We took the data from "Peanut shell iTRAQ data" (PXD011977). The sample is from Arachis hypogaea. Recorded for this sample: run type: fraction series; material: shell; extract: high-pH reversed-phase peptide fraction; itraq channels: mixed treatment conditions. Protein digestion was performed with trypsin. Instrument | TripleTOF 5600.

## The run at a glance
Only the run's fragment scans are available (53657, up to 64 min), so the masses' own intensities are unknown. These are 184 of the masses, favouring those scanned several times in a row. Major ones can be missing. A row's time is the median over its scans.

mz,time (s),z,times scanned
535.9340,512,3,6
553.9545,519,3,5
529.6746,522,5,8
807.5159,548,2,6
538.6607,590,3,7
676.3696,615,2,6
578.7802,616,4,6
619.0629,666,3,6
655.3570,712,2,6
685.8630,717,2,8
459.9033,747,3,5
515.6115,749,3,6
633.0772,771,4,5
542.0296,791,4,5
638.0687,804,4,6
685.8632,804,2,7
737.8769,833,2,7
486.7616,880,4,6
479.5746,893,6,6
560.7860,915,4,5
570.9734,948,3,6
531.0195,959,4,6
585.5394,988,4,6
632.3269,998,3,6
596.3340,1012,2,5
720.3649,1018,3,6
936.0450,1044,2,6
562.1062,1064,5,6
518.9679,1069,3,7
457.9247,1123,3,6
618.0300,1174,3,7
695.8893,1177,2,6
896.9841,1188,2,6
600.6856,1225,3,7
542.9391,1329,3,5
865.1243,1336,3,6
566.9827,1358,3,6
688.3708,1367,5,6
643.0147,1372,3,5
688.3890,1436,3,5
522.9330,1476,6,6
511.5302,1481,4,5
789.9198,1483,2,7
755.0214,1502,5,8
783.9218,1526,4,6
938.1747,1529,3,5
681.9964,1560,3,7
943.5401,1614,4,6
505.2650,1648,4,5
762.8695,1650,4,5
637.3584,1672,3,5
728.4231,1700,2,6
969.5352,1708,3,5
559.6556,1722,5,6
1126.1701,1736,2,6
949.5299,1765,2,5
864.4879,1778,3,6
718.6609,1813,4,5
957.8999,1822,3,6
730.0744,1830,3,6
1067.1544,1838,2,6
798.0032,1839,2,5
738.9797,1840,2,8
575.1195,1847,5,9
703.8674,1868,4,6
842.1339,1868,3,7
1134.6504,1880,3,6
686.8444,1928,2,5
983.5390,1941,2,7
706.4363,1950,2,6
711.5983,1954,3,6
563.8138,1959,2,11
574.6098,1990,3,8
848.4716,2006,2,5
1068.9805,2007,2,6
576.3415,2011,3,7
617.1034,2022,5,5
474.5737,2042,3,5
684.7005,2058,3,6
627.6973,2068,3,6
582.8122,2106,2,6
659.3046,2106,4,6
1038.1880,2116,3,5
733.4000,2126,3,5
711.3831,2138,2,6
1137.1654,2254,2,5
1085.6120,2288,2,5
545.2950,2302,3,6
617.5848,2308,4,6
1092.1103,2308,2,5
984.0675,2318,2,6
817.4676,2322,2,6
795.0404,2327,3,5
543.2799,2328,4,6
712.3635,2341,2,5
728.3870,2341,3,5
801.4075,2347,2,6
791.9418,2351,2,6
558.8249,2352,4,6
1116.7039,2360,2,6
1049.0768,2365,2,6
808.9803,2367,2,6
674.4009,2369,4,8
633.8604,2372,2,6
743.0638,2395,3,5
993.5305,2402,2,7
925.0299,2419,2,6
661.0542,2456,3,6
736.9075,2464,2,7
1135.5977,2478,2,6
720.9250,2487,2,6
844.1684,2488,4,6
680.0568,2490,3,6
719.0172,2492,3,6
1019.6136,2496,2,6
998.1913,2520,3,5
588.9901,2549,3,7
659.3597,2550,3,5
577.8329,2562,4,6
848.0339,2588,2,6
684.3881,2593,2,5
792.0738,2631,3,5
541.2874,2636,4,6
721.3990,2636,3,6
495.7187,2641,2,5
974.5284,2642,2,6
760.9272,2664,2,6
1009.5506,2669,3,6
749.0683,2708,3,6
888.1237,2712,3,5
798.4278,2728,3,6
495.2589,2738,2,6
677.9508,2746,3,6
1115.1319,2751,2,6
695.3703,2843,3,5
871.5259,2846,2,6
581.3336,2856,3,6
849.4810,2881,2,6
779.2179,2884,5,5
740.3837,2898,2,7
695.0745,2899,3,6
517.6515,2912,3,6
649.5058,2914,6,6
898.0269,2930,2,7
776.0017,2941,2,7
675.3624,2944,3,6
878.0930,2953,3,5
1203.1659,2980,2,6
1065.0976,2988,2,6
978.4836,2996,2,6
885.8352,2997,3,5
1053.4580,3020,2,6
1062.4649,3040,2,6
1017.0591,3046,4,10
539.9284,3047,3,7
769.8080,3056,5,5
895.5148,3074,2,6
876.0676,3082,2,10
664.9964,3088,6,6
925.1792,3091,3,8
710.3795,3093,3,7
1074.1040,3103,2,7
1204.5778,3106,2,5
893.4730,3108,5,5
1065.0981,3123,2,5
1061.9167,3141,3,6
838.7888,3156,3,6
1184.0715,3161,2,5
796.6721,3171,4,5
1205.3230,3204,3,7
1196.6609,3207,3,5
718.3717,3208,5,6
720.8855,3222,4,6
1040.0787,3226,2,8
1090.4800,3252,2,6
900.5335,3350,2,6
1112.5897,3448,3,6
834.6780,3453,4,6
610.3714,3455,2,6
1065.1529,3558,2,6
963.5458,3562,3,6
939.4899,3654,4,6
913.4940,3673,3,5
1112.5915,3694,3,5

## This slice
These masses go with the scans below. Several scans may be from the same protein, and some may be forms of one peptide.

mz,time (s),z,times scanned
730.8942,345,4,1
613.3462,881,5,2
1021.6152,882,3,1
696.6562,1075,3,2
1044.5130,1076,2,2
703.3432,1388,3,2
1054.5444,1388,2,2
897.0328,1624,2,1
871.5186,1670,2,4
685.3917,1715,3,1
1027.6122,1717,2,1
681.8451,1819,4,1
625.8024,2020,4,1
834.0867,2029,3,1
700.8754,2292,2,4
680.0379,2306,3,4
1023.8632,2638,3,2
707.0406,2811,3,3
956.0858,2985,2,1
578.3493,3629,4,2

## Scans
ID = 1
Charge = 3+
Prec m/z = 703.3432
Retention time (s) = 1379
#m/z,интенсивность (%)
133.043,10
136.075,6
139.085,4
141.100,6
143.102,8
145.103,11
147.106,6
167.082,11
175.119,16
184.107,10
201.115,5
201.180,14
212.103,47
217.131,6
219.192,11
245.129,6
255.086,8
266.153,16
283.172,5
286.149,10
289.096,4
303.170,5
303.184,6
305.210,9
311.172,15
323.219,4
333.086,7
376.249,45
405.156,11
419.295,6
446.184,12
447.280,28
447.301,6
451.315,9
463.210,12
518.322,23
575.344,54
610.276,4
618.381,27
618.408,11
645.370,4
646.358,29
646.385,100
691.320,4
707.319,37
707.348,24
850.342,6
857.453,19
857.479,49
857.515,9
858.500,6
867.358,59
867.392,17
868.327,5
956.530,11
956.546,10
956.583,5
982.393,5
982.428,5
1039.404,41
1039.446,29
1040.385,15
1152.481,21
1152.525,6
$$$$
Leading candidate: [iTRAQ8plex]-AAAGAPNVLGDC[Carbamidomethyl]PFC[Carbamidomethyl]QR (near certain)
Matched peaks:
mz,ion
133.043,Imm-C(cam)
175.119,y_1
184.107,int PN-CO
212.103,int PN
217.131,int PF-CO
245.129,int PF
286.149,y_2-NH3
289.096,int C[Carbamidomethyl]Q
303.184,y_2
305.210,intact tag
311.172,int PNV
333.086,int GDC[Carbamidomethyl]
376.249,b_1
405.156,int C[Carbamidomethyl]PF
419.295,a_2
446.184,y_3-NH3
447.280,b_2
463.210,y_3
518.322,b_3
575.344,b_4
610.276,y_4
646.385,b_5
707.319,y_5
850.342,y_6-NH3
857.479,b_7
867.358,y_6
956.546,b_8
982.393,y_7
1039.404,y_8
1152.481,y_9

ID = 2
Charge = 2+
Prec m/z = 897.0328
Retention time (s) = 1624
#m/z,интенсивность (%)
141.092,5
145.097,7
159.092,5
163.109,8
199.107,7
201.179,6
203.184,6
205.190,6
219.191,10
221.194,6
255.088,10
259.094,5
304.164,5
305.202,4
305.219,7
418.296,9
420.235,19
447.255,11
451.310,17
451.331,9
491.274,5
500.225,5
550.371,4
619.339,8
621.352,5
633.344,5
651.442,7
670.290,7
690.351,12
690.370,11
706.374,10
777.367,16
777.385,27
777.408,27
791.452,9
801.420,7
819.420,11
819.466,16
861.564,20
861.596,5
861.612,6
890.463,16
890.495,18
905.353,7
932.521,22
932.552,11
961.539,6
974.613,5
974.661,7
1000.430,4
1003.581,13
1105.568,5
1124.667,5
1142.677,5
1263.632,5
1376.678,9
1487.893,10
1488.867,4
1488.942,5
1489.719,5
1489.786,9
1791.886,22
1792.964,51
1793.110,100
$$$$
Leading candidate: [iTRAQ8plex]-DAQSLLPLTVK[iTRAQ8plex] (near certain)
Matched peaks:
mz,ion
420.235,b_1
451.310,y_1
491.274,b_2
619.339,b_3
651.442,y_3
706.374,b_4
819.466,b_5
861.564,y_5
932.521,b_6
974.661,y_6
1124.667,b_8-H2O
1142.677,b_8
1793.110,p

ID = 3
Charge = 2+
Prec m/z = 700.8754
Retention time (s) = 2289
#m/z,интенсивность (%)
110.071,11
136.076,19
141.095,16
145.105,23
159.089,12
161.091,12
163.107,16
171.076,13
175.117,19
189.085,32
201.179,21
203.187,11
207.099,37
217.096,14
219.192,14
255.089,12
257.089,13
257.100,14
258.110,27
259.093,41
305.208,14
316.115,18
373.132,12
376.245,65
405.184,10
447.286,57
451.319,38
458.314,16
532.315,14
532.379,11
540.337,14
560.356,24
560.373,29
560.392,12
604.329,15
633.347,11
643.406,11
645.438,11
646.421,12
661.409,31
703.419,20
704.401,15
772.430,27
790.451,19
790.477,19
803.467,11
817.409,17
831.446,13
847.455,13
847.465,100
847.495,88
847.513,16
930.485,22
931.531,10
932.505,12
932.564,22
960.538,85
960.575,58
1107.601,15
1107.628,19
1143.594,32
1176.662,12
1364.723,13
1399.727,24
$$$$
Leading candidate: [iTRAQ8plex]-AALTEGLFSTS (near certain)
Matched peaks:
mz,ion
189.085,y_2-H2O
207.099,y_2
376.245,b_1
447.286,b_2
532.379,a_3
560.373,b_3
643.406,b_4-H2O
661.409,b_4
790.451,b_5
847.495,b_6
932.564,a_7
960.575,b_7
1107.628,b_8
1176.662,b_9-H2O

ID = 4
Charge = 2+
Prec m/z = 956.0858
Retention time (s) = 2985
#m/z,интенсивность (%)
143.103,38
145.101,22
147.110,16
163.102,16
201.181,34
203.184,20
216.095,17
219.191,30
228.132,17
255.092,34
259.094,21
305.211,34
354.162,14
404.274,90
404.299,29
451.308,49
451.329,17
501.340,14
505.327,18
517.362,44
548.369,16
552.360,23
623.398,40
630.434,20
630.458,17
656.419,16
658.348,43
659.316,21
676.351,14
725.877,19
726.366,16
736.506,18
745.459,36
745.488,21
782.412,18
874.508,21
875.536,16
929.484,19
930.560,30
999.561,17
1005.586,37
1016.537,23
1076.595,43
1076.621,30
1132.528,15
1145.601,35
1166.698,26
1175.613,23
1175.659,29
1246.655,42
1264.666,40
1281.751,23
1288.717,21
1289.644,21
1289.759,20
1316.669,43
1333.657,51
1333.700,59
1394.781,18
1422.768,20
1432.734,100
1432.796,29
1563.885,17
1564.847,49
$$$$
Leading candidate: [iTRAQ8plex]-VLLDEMAVIATK[iTRAQ8plex] (near certain)
Matched peaks:
mz,ion
305.211,intact tag
404.274,b_1
451.308,y_1
517.362,b_2
552.360,y_2
623.398,y_3
630.458,b_3
745.488,b_4
874.508,b_5
1076.595,b_7
1166.698,y_8
1175.659,b_8
1264.666,y_9-NH3
1288.717,b_9
1394.781,y_10

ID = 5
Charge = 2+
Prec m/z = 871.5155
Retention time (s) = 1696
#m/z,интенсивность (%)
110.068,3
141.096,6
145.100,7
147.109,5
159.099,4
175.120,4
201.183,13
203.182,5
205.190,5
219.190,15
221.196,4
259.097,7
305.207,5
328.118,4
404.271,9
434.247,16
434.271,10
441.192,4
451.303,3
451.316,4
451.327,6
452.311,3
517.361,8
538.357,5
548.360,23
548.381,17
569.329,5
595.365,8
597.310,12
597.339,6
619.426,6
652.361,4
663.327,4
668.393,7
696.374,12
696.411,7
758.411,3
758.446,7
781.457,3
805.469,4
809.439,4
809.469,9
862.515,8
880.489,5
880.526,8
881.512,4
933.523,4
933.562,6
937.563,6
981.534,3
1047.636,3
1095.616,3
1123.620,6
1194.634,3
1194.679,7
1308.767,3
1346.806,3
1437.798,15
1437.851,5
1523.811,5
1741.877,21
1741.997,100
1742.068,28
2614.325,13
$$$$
Leading candidate: [iTRAQ8plex]-EYVIAGWAPK[iTRAQ8plex] (near certain)
Matched peaks:
mz,ion
434.247,b_1
451.316,y_1
548.381,y_2
569.329,a_2
597.310,b_2
668.393,a_3
696.374,b_3
809.469,b_4
862.515,y_5
933.562,y_6
1095.616,a_7
1123.620,b_7
1194.634,b_8
1308.767,y_9
1741.997,p

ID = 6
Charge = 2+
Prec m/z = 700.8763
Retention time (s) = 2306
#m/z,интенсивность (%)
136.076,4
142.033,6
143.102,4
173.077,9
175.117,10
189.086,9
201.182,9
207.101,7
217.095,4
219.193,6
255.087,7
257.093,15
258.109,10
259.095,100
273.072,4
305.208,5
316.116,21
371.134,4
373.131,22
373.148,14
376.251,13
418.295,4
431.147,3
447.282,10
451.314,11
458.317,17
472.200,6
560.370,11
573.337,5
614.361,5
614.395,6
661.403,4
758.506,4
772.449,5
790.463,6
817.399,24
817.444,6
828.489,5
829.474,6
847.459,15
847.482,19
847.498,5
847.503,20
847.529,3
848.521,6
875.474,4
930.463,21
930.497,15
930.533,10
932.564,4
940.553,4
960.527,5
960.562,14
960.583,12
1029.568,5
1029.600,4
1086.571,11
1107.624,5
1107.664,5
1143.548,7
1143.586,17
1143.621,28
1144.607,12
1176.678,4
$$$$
Same precursor as scan 3 and at about the same time. Recurring here: that scan's b_1, b_2, b_3, b_5, b_6, b_7, b_8 and y_2.
Leading candidate: [iTRAQ8plex]-AALTEGLFSTS (near certain)
Matched peaks:
mz,ion
189.086,y_2-H2O
207.101,y_2
376.251,b_1
447.282,b_2
560.370,b_3
772.449,b_5-H2O
790.463,b_5
829.474,b_6-H2O
847.482,b_6
960.562,b_7
1107.624,b_8
1176.678,b_9-H2O

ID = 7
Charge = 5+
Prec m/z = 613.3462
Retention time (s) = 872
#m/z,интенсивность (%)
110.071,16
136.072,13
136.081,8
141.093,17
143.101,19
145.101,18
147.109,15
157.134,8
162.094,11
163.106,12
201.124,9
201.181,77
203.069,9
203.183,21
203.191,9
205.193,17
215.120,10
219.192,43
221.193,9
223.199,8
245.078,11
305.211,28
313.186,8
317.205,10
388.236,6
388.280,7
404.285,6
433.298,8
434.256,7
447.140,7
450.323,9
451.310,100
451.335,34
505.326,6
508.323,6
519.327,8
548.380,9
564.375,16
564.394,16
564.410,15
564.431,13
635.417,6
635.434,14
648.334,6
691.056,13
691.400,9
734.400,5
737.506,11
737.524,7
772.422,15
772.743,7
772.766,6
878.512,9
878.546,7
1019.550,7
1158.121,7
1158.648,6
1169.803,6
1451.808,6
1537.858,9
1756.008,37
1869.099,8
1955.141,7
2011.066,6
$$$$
Leading candidate: [iTRAQ8plex]-K[iTRAQ8plex]K[iTRAQ8plex]VENEDLSDEDLALK[iTRAQ8plex] (near certain)
Matched peaks:
mz,ion
305.211,intact tag
451.310,y_1
564.394,y_2
635.434,y_3
691.056,b_10+++
737.506,b_1
772.422,b_12+++
878.512,b_7++
1158.121,b_12++
1169.803,b_2
1756.008,b_7
1869.099,b_8

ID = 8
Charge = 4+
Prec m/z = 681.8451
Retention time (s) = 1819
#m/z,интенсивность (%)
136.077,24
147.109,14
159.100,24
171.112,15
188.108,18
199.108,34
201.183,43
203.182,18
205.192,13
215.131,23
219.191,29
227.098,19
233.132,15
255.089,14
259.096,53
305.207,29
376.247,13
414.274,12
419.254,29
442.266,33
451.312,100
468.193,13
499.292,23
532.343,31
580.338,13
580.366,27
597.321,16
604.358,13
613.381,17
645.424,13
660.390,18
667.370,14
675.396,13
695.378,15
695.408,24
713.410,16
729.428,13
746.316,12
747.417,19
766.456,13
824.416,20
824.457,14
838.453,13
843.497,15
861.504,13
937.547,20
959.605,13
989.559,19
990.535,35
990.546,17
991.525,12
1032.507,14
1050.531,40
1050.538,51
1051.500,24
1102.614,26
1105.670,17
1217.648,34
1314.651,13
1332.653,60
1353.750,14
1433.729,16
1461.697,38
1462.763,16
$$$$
Leading candidate: [iTRAQ8plex]-HGITFELDDELVPEEDEK[iTRAQ8plex] with an M+1 precursor (near certain)
Matched peaks:
mz,ion
305.207,intact tag
414.274,a_1
442.266,b_1
451.312,y_1
499.292,b_2
580.366,y_2
695.378,y_3
695.408,b_4-H2O
713.410,b_4
824.416,y_4
1032.507,y_6-H2O
1050.531,y_6
1102.614,b_7
1217.648,b_8
1314.651,b_9-H2O
1332.653,b_9
1461.697,b_10

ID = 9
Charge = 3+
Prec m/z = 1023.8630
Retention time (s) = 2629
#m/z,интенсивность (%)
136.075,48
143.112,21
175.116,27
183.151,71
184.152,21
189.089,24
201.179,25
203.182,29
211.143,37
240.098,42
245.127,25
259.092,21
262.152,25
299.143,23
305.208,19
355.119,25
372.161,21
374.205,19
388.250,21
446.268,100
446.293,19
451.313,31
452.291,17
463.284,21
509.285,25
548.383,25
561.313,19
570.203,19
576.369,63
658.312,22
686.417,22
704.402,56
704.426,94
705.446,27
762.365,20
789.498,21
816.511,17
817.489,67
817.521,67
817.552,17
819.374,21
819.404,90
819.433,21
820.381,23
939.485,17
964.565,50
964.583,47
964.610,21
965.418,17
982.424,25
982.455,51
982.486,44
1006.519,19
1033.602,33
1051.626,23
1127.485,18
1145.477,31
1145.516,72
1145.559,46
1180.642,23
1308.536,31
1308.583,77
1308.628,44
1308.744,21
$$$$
Leading candidate: [iTRAQ8plex]-TGLQLFSEQQDPIYYYGSNDAISR (near certain)
Matched peaks:
mz,ion
136.075,Imm-Y
175.116,y_1
183.151,int PI-CO
184.152,int PI-CO isotope
211.143,int PI
245.127,y_2-NH3
262.152,y_2
374.205,int PIY
446.268,y_4
463.284,b_2
576.369,b_3
658.312,y_6-NH3
686.417,b_4-H2O
704.426,b_4
762.365,y_7
817.521,b_5
819.404,y_8
964.583,b_6
965.418,y_9-NH3
982.455,y_9
1033.602,b_7-H2O
1051.626,b_7
1145.516,y_10
1180.642,b_8
1308.583,y_11

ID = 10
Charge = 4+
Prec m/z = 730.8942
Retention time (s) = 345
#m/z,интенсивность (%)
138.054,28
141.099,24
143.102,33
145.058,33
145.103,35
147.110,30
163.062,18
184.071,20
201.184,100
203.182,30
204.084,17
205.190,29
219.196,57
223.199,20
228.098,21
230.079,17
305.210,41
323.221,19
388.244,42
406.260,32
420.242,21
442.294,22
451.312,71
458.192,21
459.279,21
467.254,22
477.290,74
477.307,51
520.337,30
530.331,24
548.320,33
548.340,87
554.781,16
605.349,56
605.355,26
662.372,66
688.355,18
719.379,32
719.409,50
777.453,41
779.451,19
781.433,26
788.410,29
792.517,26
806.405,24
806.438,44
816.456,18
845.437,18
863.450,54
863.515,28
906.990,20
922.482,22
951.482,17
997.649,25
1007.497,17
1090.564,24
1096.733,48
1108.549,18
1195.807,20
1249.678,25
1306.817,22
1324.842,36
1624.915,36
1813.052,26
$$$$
Leading candidate: [iTRAQ8plex]-TAAGGGSGSGTSTANDEVVNK[iTRAQ8plex]K[iTRAQ8plex] (near certain)
Matched peaks:
mz,ion
305.210,intact tag
406.260,b_1
451.312,y_1
459.279,b_2-H2O
477.290,b_2
520.337,a_3
530.331,b_3-H2O
548.340,b_3
605.355,b_4
662.372,b_5
719.409,b_6
777.453,y_8++
788.410,b_7-H2O
806.438,b_7
845.437,b_8-H2O
863.450,b_8
863.515,y_10++
997.649,y_3
1007.497,b_10
1090.564,b_11-H2O
1096.733,y_4
1108.549,b_11
1195.807,y_5
1306.817,y_6-H2O
1324.842,y_6
1813.052,y_11

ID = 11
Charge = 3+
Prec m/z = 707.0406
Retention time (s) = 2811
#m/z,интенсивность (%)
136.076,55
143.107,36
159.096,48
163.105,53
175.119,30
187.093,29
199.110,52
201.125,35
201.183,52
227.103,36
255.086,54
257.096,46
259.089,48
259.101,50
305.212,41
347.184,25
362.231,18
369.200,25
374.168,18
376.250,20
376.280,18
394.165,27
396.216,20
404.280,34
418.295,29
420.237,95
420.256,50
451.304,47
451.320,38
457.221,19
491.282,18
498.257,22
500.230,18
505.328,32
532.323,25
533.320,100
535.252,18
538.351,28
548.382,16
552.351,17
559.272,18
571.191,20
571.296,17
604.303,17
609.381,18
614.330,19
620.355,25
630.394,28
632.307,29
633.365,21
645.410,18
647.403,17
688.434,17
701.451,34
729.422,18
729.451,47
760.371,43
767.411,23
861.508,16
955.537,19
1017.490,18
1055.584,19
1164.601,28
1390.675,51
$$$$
Leading candidate: [iTRAQ8plex]-DLPVPEFGSLQAWEAR (very likely)
Matched peaks:
mz,ion
175.119,y_1
305.212,intact tag
374.168,int PEF
420.237,b_1
505.328,a_2
533.320,b_2
632.307,y_5
701.451,a_4
729.451,b_4
760.371,y_6
955.537,b_6
1164.601,y_10
1390.675,y_12

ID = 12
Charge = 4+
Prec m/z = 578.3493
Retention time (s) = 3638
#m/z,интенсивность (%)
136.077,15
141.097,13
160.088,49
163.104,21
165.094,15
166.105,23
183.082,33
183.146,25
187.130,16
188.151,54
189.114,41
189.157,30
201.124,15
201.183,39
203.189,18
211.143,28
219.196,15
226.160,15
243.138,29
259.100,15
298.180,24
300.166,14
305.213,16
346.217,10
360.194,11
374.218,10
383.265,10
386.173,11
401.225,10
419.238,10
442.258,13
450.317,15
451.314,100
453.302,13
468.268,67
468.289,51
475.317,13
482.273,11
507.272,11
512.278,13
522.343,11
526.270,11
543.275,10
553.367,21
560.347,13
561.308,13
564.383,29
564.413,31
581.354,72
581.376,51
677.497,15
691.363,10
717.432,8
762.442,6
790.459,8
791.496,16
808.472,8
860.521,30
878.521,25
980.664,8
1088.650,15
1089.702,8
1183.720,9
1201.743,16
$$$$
Leading candidate: [iTRAQ8plex]-YLPLSPILEGFVILK[iTRAQ8plex] (near certain)
Matched peaks:
mz,ion
136.077,Imm-Y
226.160,y_1++
305.213,intact tag
451.314,y_1
468.268,b_1
553.367,a_2
564.413,y_2
581.354,b_2
677.497,y_3
791.496,b_4
860.521,b_5-H2O
878.521,b_5
980.664,y_6
1088.650,b_7
1183.720,b_8-H2O
1201.743,b_8

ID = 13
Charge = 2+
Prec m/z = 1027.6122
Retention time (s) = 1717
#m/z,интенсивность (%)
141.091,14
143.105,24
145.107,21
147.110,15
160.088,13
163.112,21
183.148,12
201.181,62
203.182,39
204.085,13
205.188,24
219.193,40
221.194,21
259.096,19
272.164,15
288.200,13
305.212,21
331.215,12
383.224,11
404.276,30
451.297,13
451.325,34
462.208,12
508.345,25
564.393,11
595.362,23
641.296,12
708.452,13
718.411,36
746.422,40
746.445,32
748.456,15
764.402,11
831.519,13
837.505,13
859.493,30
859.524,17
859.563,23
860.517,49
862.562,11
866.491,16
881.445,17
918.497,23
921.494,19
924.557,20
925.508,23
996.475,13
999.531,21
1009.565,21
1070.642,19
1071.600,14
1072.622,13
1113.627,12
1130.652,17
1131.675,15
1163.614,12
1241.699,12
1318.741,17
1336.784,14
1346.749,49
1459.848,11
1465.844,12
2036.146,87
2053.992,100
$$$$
Leading candidate: [iTRAQ8plex]-RQEWLLSELSGK[iTRAQ8plex] (near certain)
Matched peaks:
mz,ion
451.325,y_1
508.345,y_2
595.362,y_3
708.452,y_4
718.411,b_3
837.505,y_5
1113.627,b_6-NH3
1130.652,b_6
1318.741,y_9-H2O
1336.784,y_9
1346.749,b_8
1459.848,b_9
1465.844,y_10

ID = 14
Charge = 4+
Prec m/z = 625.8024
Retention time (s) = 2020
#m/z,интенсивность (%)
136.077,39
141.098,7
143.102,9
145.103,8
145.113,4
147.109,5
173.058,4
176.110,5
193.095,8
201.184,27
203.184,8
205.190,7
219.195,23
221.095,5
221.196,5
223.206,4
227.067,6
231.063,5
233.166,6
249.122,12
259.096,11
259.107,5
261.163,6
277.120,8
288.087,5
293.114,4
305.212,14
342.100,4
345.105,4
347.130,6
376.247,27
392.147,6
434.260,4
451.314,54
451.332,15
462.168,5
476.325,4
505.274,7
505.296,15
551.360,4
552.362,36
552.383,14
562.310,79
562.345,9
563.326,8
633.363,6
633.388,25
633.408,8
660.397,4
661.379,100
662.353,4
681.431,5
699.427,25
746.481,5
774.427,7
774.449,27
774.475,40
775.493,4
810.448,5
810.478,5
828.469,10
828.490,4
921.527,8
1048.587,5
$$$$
Leading candidate: [iTRAQ8plex]-AEGVLFEDDGDGYEFTK[iTRAQ8plex] (near certain)
Matched peaks:
mz,ion
136.077,Imm-Y
249.122,int FT
293.114,int YE
305.212,intact tag
376.247,b_1
451.314,y_1
505.296,b_2
552.362,y_2
562.310,b_3
633.388,a_4
661.379,b_4
699.427,y_3
828.469,y_4
921.527,b_6

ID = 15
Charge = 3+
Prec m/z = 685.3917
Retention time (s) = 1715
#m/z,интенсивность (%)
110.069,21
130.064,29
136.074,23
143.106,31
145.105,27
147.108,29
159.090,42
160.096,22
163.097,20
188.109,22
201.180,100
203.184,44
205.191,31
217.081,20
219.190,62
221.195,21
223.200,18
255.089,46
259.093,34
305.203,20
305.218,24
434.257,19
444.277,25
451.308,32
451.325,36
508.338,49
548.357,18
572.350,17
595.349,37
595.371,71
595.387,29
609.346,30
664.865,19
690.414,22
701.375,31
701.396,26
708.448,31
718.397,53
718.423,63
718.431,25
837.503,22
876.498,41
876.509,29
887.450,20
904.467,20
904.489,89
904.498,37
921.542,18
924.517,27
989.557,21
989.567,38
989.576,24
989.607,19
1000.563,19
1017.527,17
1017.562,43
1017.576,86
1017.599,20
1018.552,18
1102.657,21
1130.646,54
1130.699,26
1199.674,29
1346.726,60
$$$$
The same neutral mass as scan 13, at another charge and at about the same time. Shared peaks include that scan's b_3, b_6, b_8, y_1, y_2, y_3, y_4 and y_5.
Leading candidate: [iTRAQ8plex]-RQEWLLSELSGK[iTRAQ8plex] (near certain)
Matched peaks:
mz,ion
159.090,Imm-W
451.325,y_1
508.338,y_2
572.350,b_2-NH3
595.371,y_3
609.346,b_7++
664.865,b_8-H2O++
690.414,a_3
701.396,b_3-NH3
708.448,y_4
718.423,b_3
837.503,y_5
876.498,a_4
904.498,b_4
924.517,y_6
989.576,a_5
1000.563,b_5-NH3
1017.576,b_5
1102.657,a_6
1130.646,b_6
1199.674,b_7-H2O
1346.726,b_8

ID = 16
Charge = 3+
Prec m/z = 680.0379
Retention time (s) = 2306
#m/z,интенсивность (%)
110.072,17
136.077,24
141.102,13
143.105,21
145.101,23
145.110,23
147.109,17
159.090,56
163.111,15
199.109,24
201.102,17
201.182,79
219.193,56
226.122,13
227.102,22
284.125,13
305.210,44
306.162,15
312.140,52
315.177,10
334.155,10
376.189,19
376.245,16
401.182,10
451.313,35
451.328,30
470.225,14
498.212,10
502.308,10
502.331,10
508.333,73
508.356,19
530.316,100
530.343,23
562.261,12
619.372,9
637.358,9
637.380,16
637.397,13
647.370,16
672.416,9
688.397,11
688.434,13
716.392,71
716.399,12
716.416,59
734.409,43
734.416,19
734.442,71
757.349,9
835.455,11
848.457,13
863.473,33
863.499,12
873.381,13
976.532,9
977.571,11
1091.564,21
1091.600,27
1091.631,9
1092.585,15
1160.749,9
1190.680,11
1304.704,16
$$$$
Leading candidate: [iTRAQ8plex]-PQWFLDVNPEGK[iTRAQ8plex] (near certain)
Matched peaks:
mz,ion
159.090,Imm-W
284.125,int PEG
305.210,intact tag
451.313,y_1
502.331,a_2
508.333,y_2
530.316,b_2
562.261,int WFLD
619.372,y_3-H2O
637.380,y_3
688.397,a_3
716.399,b_3
716.416,y_4-H2O
734.442,y_4
863.473,b_4
1091.600,b_6
1304.704,b_8

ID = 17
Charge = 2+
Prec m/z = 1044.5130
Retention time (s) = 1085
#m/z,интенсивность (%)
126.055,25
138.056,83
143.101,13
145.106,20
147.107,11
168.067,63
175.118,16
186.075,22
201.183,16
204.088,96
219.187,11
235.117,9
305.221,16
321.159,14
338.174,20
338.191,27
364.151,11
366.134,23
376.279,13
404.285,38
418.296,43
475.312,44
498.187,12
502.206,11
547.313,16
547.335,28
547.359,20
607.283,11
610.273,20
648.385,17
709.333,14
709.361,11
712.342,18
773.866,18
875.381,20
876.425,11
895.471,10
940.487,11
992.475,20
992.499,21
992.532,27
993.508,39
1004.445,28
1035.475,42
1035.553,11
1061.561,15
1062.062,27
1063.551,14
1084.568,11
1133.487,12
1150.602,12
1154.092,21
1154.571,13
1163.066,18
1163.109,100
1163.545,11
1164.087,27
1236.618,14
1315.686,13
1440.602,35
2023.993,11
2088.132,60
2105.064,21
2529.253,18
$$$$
Leading candidate: [iTRAQ8plex]-LETSGYEEYSGTEYR (near certain)
Matched peaks:
mz,ion
175.118,y_1
321.159,y_2-NH3
418.296,b_1
547.335,b_2
607.283,y_5-H2O
648.385,b_3
875.381,y_7
1004.445,y_8
1035.475,p-H2O++
1133.487,y_9
1440.602,y_12

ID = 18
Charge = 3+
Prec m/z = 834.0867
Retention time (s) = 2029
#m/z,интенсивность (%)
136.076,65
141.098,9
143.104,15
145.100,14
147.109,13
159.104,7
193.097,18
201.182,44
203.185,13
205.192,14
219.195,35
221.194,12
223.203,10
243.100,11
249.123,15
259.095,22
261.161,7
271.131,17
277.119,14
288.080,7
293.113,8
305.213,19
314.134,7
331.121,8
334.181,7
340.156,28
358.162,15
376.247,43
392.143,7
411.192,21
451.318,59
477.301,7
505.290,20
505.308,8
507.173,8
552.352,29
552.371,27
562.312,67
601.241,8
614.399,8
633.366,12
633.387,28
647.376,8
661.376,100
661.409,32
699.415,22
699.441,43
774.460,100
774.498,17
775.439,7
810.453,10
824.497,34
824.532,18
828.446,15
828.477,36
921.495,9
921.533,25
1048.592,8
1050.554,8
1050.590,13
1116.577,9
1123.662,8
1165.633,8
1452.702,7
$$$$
Same neutral mass as scan 14, in a different charge state and at about the same time. Recurring here: that scan's b_2, b_3, b_4, b_6, y_1, y_2, y_3 and y_4.
Leading candidate: [iTRAQ8plex]-AEGVLFEDDGDGYEFTK[iTRAQ8plex] (near certain)
Matched peaks:
mz,ion
136.076,Imm-Y
249.123,int FT
261.161,int LF
277.119,int FE
288.080,int DDG
293.113,int YE
305.213,intact tag
376.247,b_1
392.143,int FED
451.318,y_1
477.301,a_2
505.290,b_2
507.173,int FEDD
552.371,y_2
562.312,b_3
633.387,a_4
661.376,b_4
699.441,y_3
774.460,b_5
810.453,y_4-H2O
828.477,y_4
921.533,b_6
1050.590,b_7
1452.702,b_11

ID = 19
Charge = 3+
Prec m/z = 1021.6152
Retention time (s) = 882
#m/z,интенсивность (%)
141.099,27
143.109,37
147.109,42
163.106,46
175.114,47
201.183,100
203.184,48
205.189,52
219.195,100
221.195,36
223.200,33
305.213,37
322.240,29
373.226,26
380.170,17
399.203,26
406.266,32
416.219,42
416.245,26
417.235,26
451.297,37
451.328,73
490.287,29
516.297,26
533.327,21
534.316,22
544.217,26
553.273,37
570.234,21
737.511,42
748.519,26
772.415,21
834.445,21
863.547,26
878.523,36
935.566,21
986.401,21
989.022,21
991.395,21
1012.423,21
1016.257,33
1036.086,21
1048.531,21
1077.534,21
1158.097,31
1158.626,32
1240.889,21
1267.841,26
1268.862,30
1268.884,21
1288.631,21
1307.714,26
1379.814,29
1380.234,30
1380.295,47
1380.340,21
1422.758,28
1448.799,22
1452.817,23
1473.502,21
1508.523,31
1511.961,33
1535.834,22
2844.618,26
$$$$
Leading candidate: [iTRAQ8plex]-K[iTRAQ8plex]K[iTRAQ8plex]VENEDLSDEDLALK[iTRAQ8plex] (very likely)
Matched peaks:
mz,ion
305.213,intact tag
737.511,b_1
748.519,y_4
863.547,y_5
878.523,b_7++
1036.086,b_10++
1240.889,a_3
1268.884,b_3
1422.758,y_10
1511.961,b_5

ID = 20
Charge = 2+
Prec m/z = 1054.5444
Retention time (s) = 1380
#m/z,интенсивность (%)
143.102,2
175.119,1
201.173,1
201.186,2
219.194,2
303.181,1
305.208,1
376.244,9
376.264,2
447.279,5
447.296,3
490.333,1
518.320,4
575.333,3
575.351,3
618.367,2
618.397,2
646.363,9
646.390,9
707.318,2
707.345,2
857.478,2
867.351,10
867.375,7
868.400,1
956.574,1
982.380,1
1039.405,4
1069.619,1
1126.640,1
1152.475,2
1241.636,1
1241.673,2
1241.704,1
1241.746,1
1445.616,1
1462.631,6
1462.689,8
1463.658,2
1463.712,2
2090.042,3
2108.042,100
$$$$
Same neutral mass as scan 1, in a different charge state and at about the same time. The peaks in common include that scan's b_7, y_1, y_2, y_5, y_6, y_7, y_8 and y_9.
Leading candidate: [iTRAQ8plex]-AAAGAPNVLGDC[Carbamidomethyl]PFC[Carbamidomethyl]QR (near certain)
Matched peaks:
mz,ion
175.119,y_1
303.181,y_2
305.208,intact tag
376.244,b_1
447.279,b_2
490.333,a_3
518.320,b_3
575.351,b_4
646.390,b_5
707.318,y_5
857.478,b_7
867.351,y_6
982.380,y_7
1039.405,y_8
1069.619,b_9
1126.640,b_10
1152.475,y_9
1241.673,b_11
1445.616,y_12-NH3
1462.631,y_12

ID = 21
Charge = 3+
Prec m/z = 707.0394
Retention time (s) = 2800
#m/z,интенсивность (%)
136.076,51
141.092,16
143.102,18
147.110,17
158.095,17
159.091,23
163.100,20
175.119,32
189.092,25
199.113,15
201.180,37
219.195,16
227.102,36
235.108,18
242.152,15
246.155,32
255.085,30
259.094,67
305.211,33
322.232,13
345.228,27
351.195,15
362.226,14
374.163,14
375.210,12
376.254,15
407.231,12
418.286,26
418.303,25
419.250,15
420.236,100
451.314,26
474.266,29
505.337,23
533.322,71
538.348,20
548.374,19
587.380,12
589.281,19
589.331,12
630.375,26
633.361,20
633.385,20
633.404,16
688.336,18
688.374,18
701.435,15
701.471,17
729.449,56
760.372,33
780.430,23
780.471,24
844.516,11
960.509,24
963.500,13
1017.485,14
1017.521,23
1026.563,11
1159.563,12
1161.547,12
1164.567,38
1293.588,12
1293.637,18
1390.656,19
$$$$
The same precursor as scan 11 and at about the same time. The peaks in common include that scan's b_1, b_2, b_4, y_1, y_6 and y_12.
Leading candidate: [iTRAQ8plex]-DLPVPEFGSLQAWEAR (near certain)
Matched peaks:
mz,ion
158.095,y_1-NH3
159.091,Imm-W
175.119,y_1
246.155,y_2
305.211,intact tag
420.236,b_1
505.337,a_2
533.322,b_2
630.375,b_3
729.449,b_4
760.372,y_6
960.509,y_8
1017.521,y_9
1164.567,y_10
1293.637,y_11
1390.656,y_12

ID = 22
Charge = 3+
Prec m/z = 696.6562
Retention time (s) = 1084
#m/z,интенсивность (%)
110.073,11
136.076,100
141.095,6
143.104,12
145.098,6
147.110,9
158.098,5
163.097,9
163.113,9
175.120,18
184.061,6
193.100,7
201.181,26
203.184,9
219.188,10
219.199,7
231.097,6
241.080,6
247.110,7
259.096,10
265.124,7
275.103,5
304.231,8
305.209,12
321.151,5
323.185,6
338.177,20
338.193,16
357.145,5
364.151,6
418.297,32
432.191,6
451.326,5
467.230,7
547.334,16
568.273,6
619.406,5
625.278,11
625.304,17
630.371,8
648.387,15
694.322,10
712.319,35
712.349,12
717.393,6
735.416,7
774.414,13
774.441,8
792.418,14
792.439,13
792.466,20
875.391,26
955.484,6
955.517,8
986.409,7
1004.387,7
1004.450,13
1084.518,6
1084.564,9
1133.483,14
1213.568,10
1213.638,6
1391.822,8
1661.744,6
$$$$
Same neutral mass as scan 17, in a different charge state and at about the same time. Shared peaks include scan 17's b_1, b_2, b_3, y_1, y_7, y_8 and y_9.
Leading candidate: [iTRAQ8plex]-LETSGYEEYSGTEYR (near certain)
Matched peaks:
mz,ion
136.076,Imm-Y
175.120,y_1
231.097,int ET
321.151,y_2-NH3
338.177,y_2
418.297,b_1
467.230,y_3
547.334,b_2
568.273,y_4
625.304,y_5
630.371,b_3-H2O
648.387,b_3
694.322,y_6-H2O
712.319,y_6
735.416,b_4
774.441,b_5-H2O
792.439,b_5
875.391,y_7
955.517,b_6
986.409,y_8-H2O
1004.450,y_8
1084.564,b_7
1133.483,y_9
1213.568,b_8

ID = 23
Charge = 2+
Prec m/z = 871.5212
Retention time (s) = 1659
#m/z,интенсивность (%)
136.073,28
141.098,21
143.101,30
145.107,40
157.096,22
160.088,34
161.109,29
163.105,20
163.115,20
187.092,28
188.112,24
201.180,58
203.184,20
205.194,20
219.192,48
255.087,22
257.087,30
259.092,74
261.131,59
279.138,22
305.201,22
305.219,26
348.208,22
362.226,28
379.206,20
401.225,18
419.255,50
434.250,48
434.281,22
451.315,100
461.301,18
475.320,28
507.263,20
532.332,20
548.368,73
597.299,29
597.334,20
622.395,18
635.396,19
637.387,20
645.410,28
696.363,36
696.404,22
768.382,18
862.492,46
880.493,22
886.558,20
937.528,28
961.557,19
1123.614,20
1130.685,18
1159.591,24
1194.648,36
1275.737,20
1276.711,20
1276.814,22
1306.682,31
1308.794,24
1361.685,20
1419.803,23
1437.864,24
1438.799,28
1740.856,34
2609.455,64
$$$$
Same precursor as scan 5. Recurring here: scan 5's b_1, b_7, b_8, y_1 and y_2.
Leading candidate: [iTRAQ8plex]-EYVIAGWAPK[iTRAQ8plex] (near certain)
Matched peaks:
mz,ion
136.073,Imm-Y
434.250,b_1
434.281,y_1-NH3
451.315,y_1
548.368,y_2
862.492,y_5
880.493,b_5
937.528,b_6
1123.614,b_7
1194.648,b_8

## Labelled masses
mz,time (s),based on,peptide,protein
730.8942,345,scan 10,[iTRAQ8plex]-TAAGGGSGSGTSTANDEVVNK[iTRAQ8plex]K[iTRAQ8plex],26S proteasome non-ATPase regulatory subunit 2 homolog (A0A445E060)
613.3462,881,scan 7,[iTRAQ8plex]-K[iTRAQ8plex]K[iTRAQ8plex]VENEDLSDEDLALK[iTRAQ8plex],26S proteasome non-ATPase regulatory subunit 2 homolog (A0A445E060)
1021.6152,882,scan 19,[iTRAQ8plex]-K[iTRAQ8plex]K[iTRAQ8plex]VENEDLSDEDLALK[iTRAQ8plex],26S proteasome non-ATPase regulatory subunit 2 homolog (A0A445E060)
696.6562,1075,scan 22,[iTRAQ8plex]-LETSGYEEYSGTEYR,DUF5110 domain-containing protein (A0A444WVB5)
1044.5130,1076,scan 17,[iTRAQ8plex]-LETSGYEEYSGTEYR,DUF5110 domain-containing protein (A0A444WVB5)
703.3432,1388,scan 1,[iTRAQ8plex]-AAAGAPNVLGDC[Carbamidomethyl]PFC[Carbamidomethyl]QR,Glutathione S-transferase (A0A444XU46)
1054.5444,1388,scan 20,[iTRAQ8plex]-AAAGAPNVLGDC[Carbamidomethyl]PFC[Carbamidomethyl]QR,Glutathione S-transferase (A0A444XU46)
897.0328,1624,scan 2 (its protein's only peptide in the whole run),[iTRAQ8plex]-DAQSLLPLTVK[iTRAQ8plex],Replication protein A C-terminal domain-containing protein (A0A445ENK0) (rests on one peptide)
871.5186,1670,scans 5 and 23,[iTRAQ8plex]-EYVIAGWAPK[iTRAQ8plex],Glutathione S-transferase (A0A444XU46)
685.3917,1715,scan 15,[iTRAQ8plex]-RQEWLLSELSGK[iTRAQ8plex],phosphoenolpyruvate carboxylase (C9W977) (or a close relative)
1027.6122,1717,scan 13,[iTRAQ8plex]-RQEWLLSELSGK[iTRAQ8plex],phosphoenolpyruvate carboxylase (C9W977) (or a close relative)
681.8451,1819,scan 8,[iTRAQ8plex]-HGITFELDDELVPEEDEK[iTRAQ8plex] with an M+1 precursor,26S proteasome non-ATPase regulatory subunit 2 homolog (A0A445E060)
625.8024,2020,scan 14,[iTRAQ8plex]-AEGVLFEDDGDGYEFTK[iTRAQ8plex],DUF5110 domain-containing protein (A0A444WVB5)
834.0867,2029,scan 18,[iTRAQ8plex]-AEGVLFEDDGDGYEFTK[iTRAQ8plex],DUF5110 domain-containing protein (A0A444WVB5)
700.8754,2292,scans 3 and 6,[iTRAQ8plex]-AALTEGLFSTS,DUF674 family protein (A0A445AJT4)
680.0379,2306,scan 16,[iTRAQ8plex]-PQWFLDVNPEGK[iTRAQ8plex],Glutathione S-transferase (A0A444XU46)
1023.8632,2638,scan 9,[iTRAQ8plex]-TGLQLFSEQQDPIYYYGSNDAISR,DUF674 family protein (A0A445AJT4)
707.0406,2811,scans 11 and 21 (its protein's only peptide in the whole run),[iTRAQ8plex]-DLPVPEFGSLQAWEAR,HTH TFE/IIEalpha-type domain-containing protein (A0A445A226) (rests on one peptide)
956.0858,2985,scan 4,[iTRAQ8plex]-VLLDEMAVIATK[iTRAQ8plex],a variant or close relative of phosphoenolpyruvate carboxylase (C9W977)
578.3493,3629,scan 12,[iTRAQ8plex]-YLPLSPILEGFVILK[iTRAQ8plex],26S proteasome non-ATPase regulatory subunit 2 homolog (A0A445E060)

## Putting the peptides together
- Scans 1, 5, 16, 20 and 23: 3 peptides of Glutathione S-transferase (Ahy_B09g099553, A0A444XU46). These scans cover residues 9-25, 48-59 and 200-209 of its 212 residues.
- Scans 3, 6 and 9: 2 peptides of DUF674 family protein (Ahy_B02g060984, A0A445AJT4). These scans cover residues 340-363 and 450-460 of its 460 residues.
- Scans 4, 13 and 15: 2 peptides of phosphoenolpyruvate carboxylase (C9W977) or of its close relatives.
- Scans 7, 8, 10, 12 and 19: 4 peptides of 26S proteasome non-ATPase regulatory subunit 2 homolog (Ahy_A03g015199, A0A445E060). These scans cover residues 8-44, 293-310 and 867-881 of its 889 residues.
- Scans 14, 17, 18 and 22: 2 peptides of DUF5110 domain-containing protein (Ahy_Scaffold1g107315, A0A444WVB5). These scans cover residues 683-699 and 842-856 of its 1038 residues.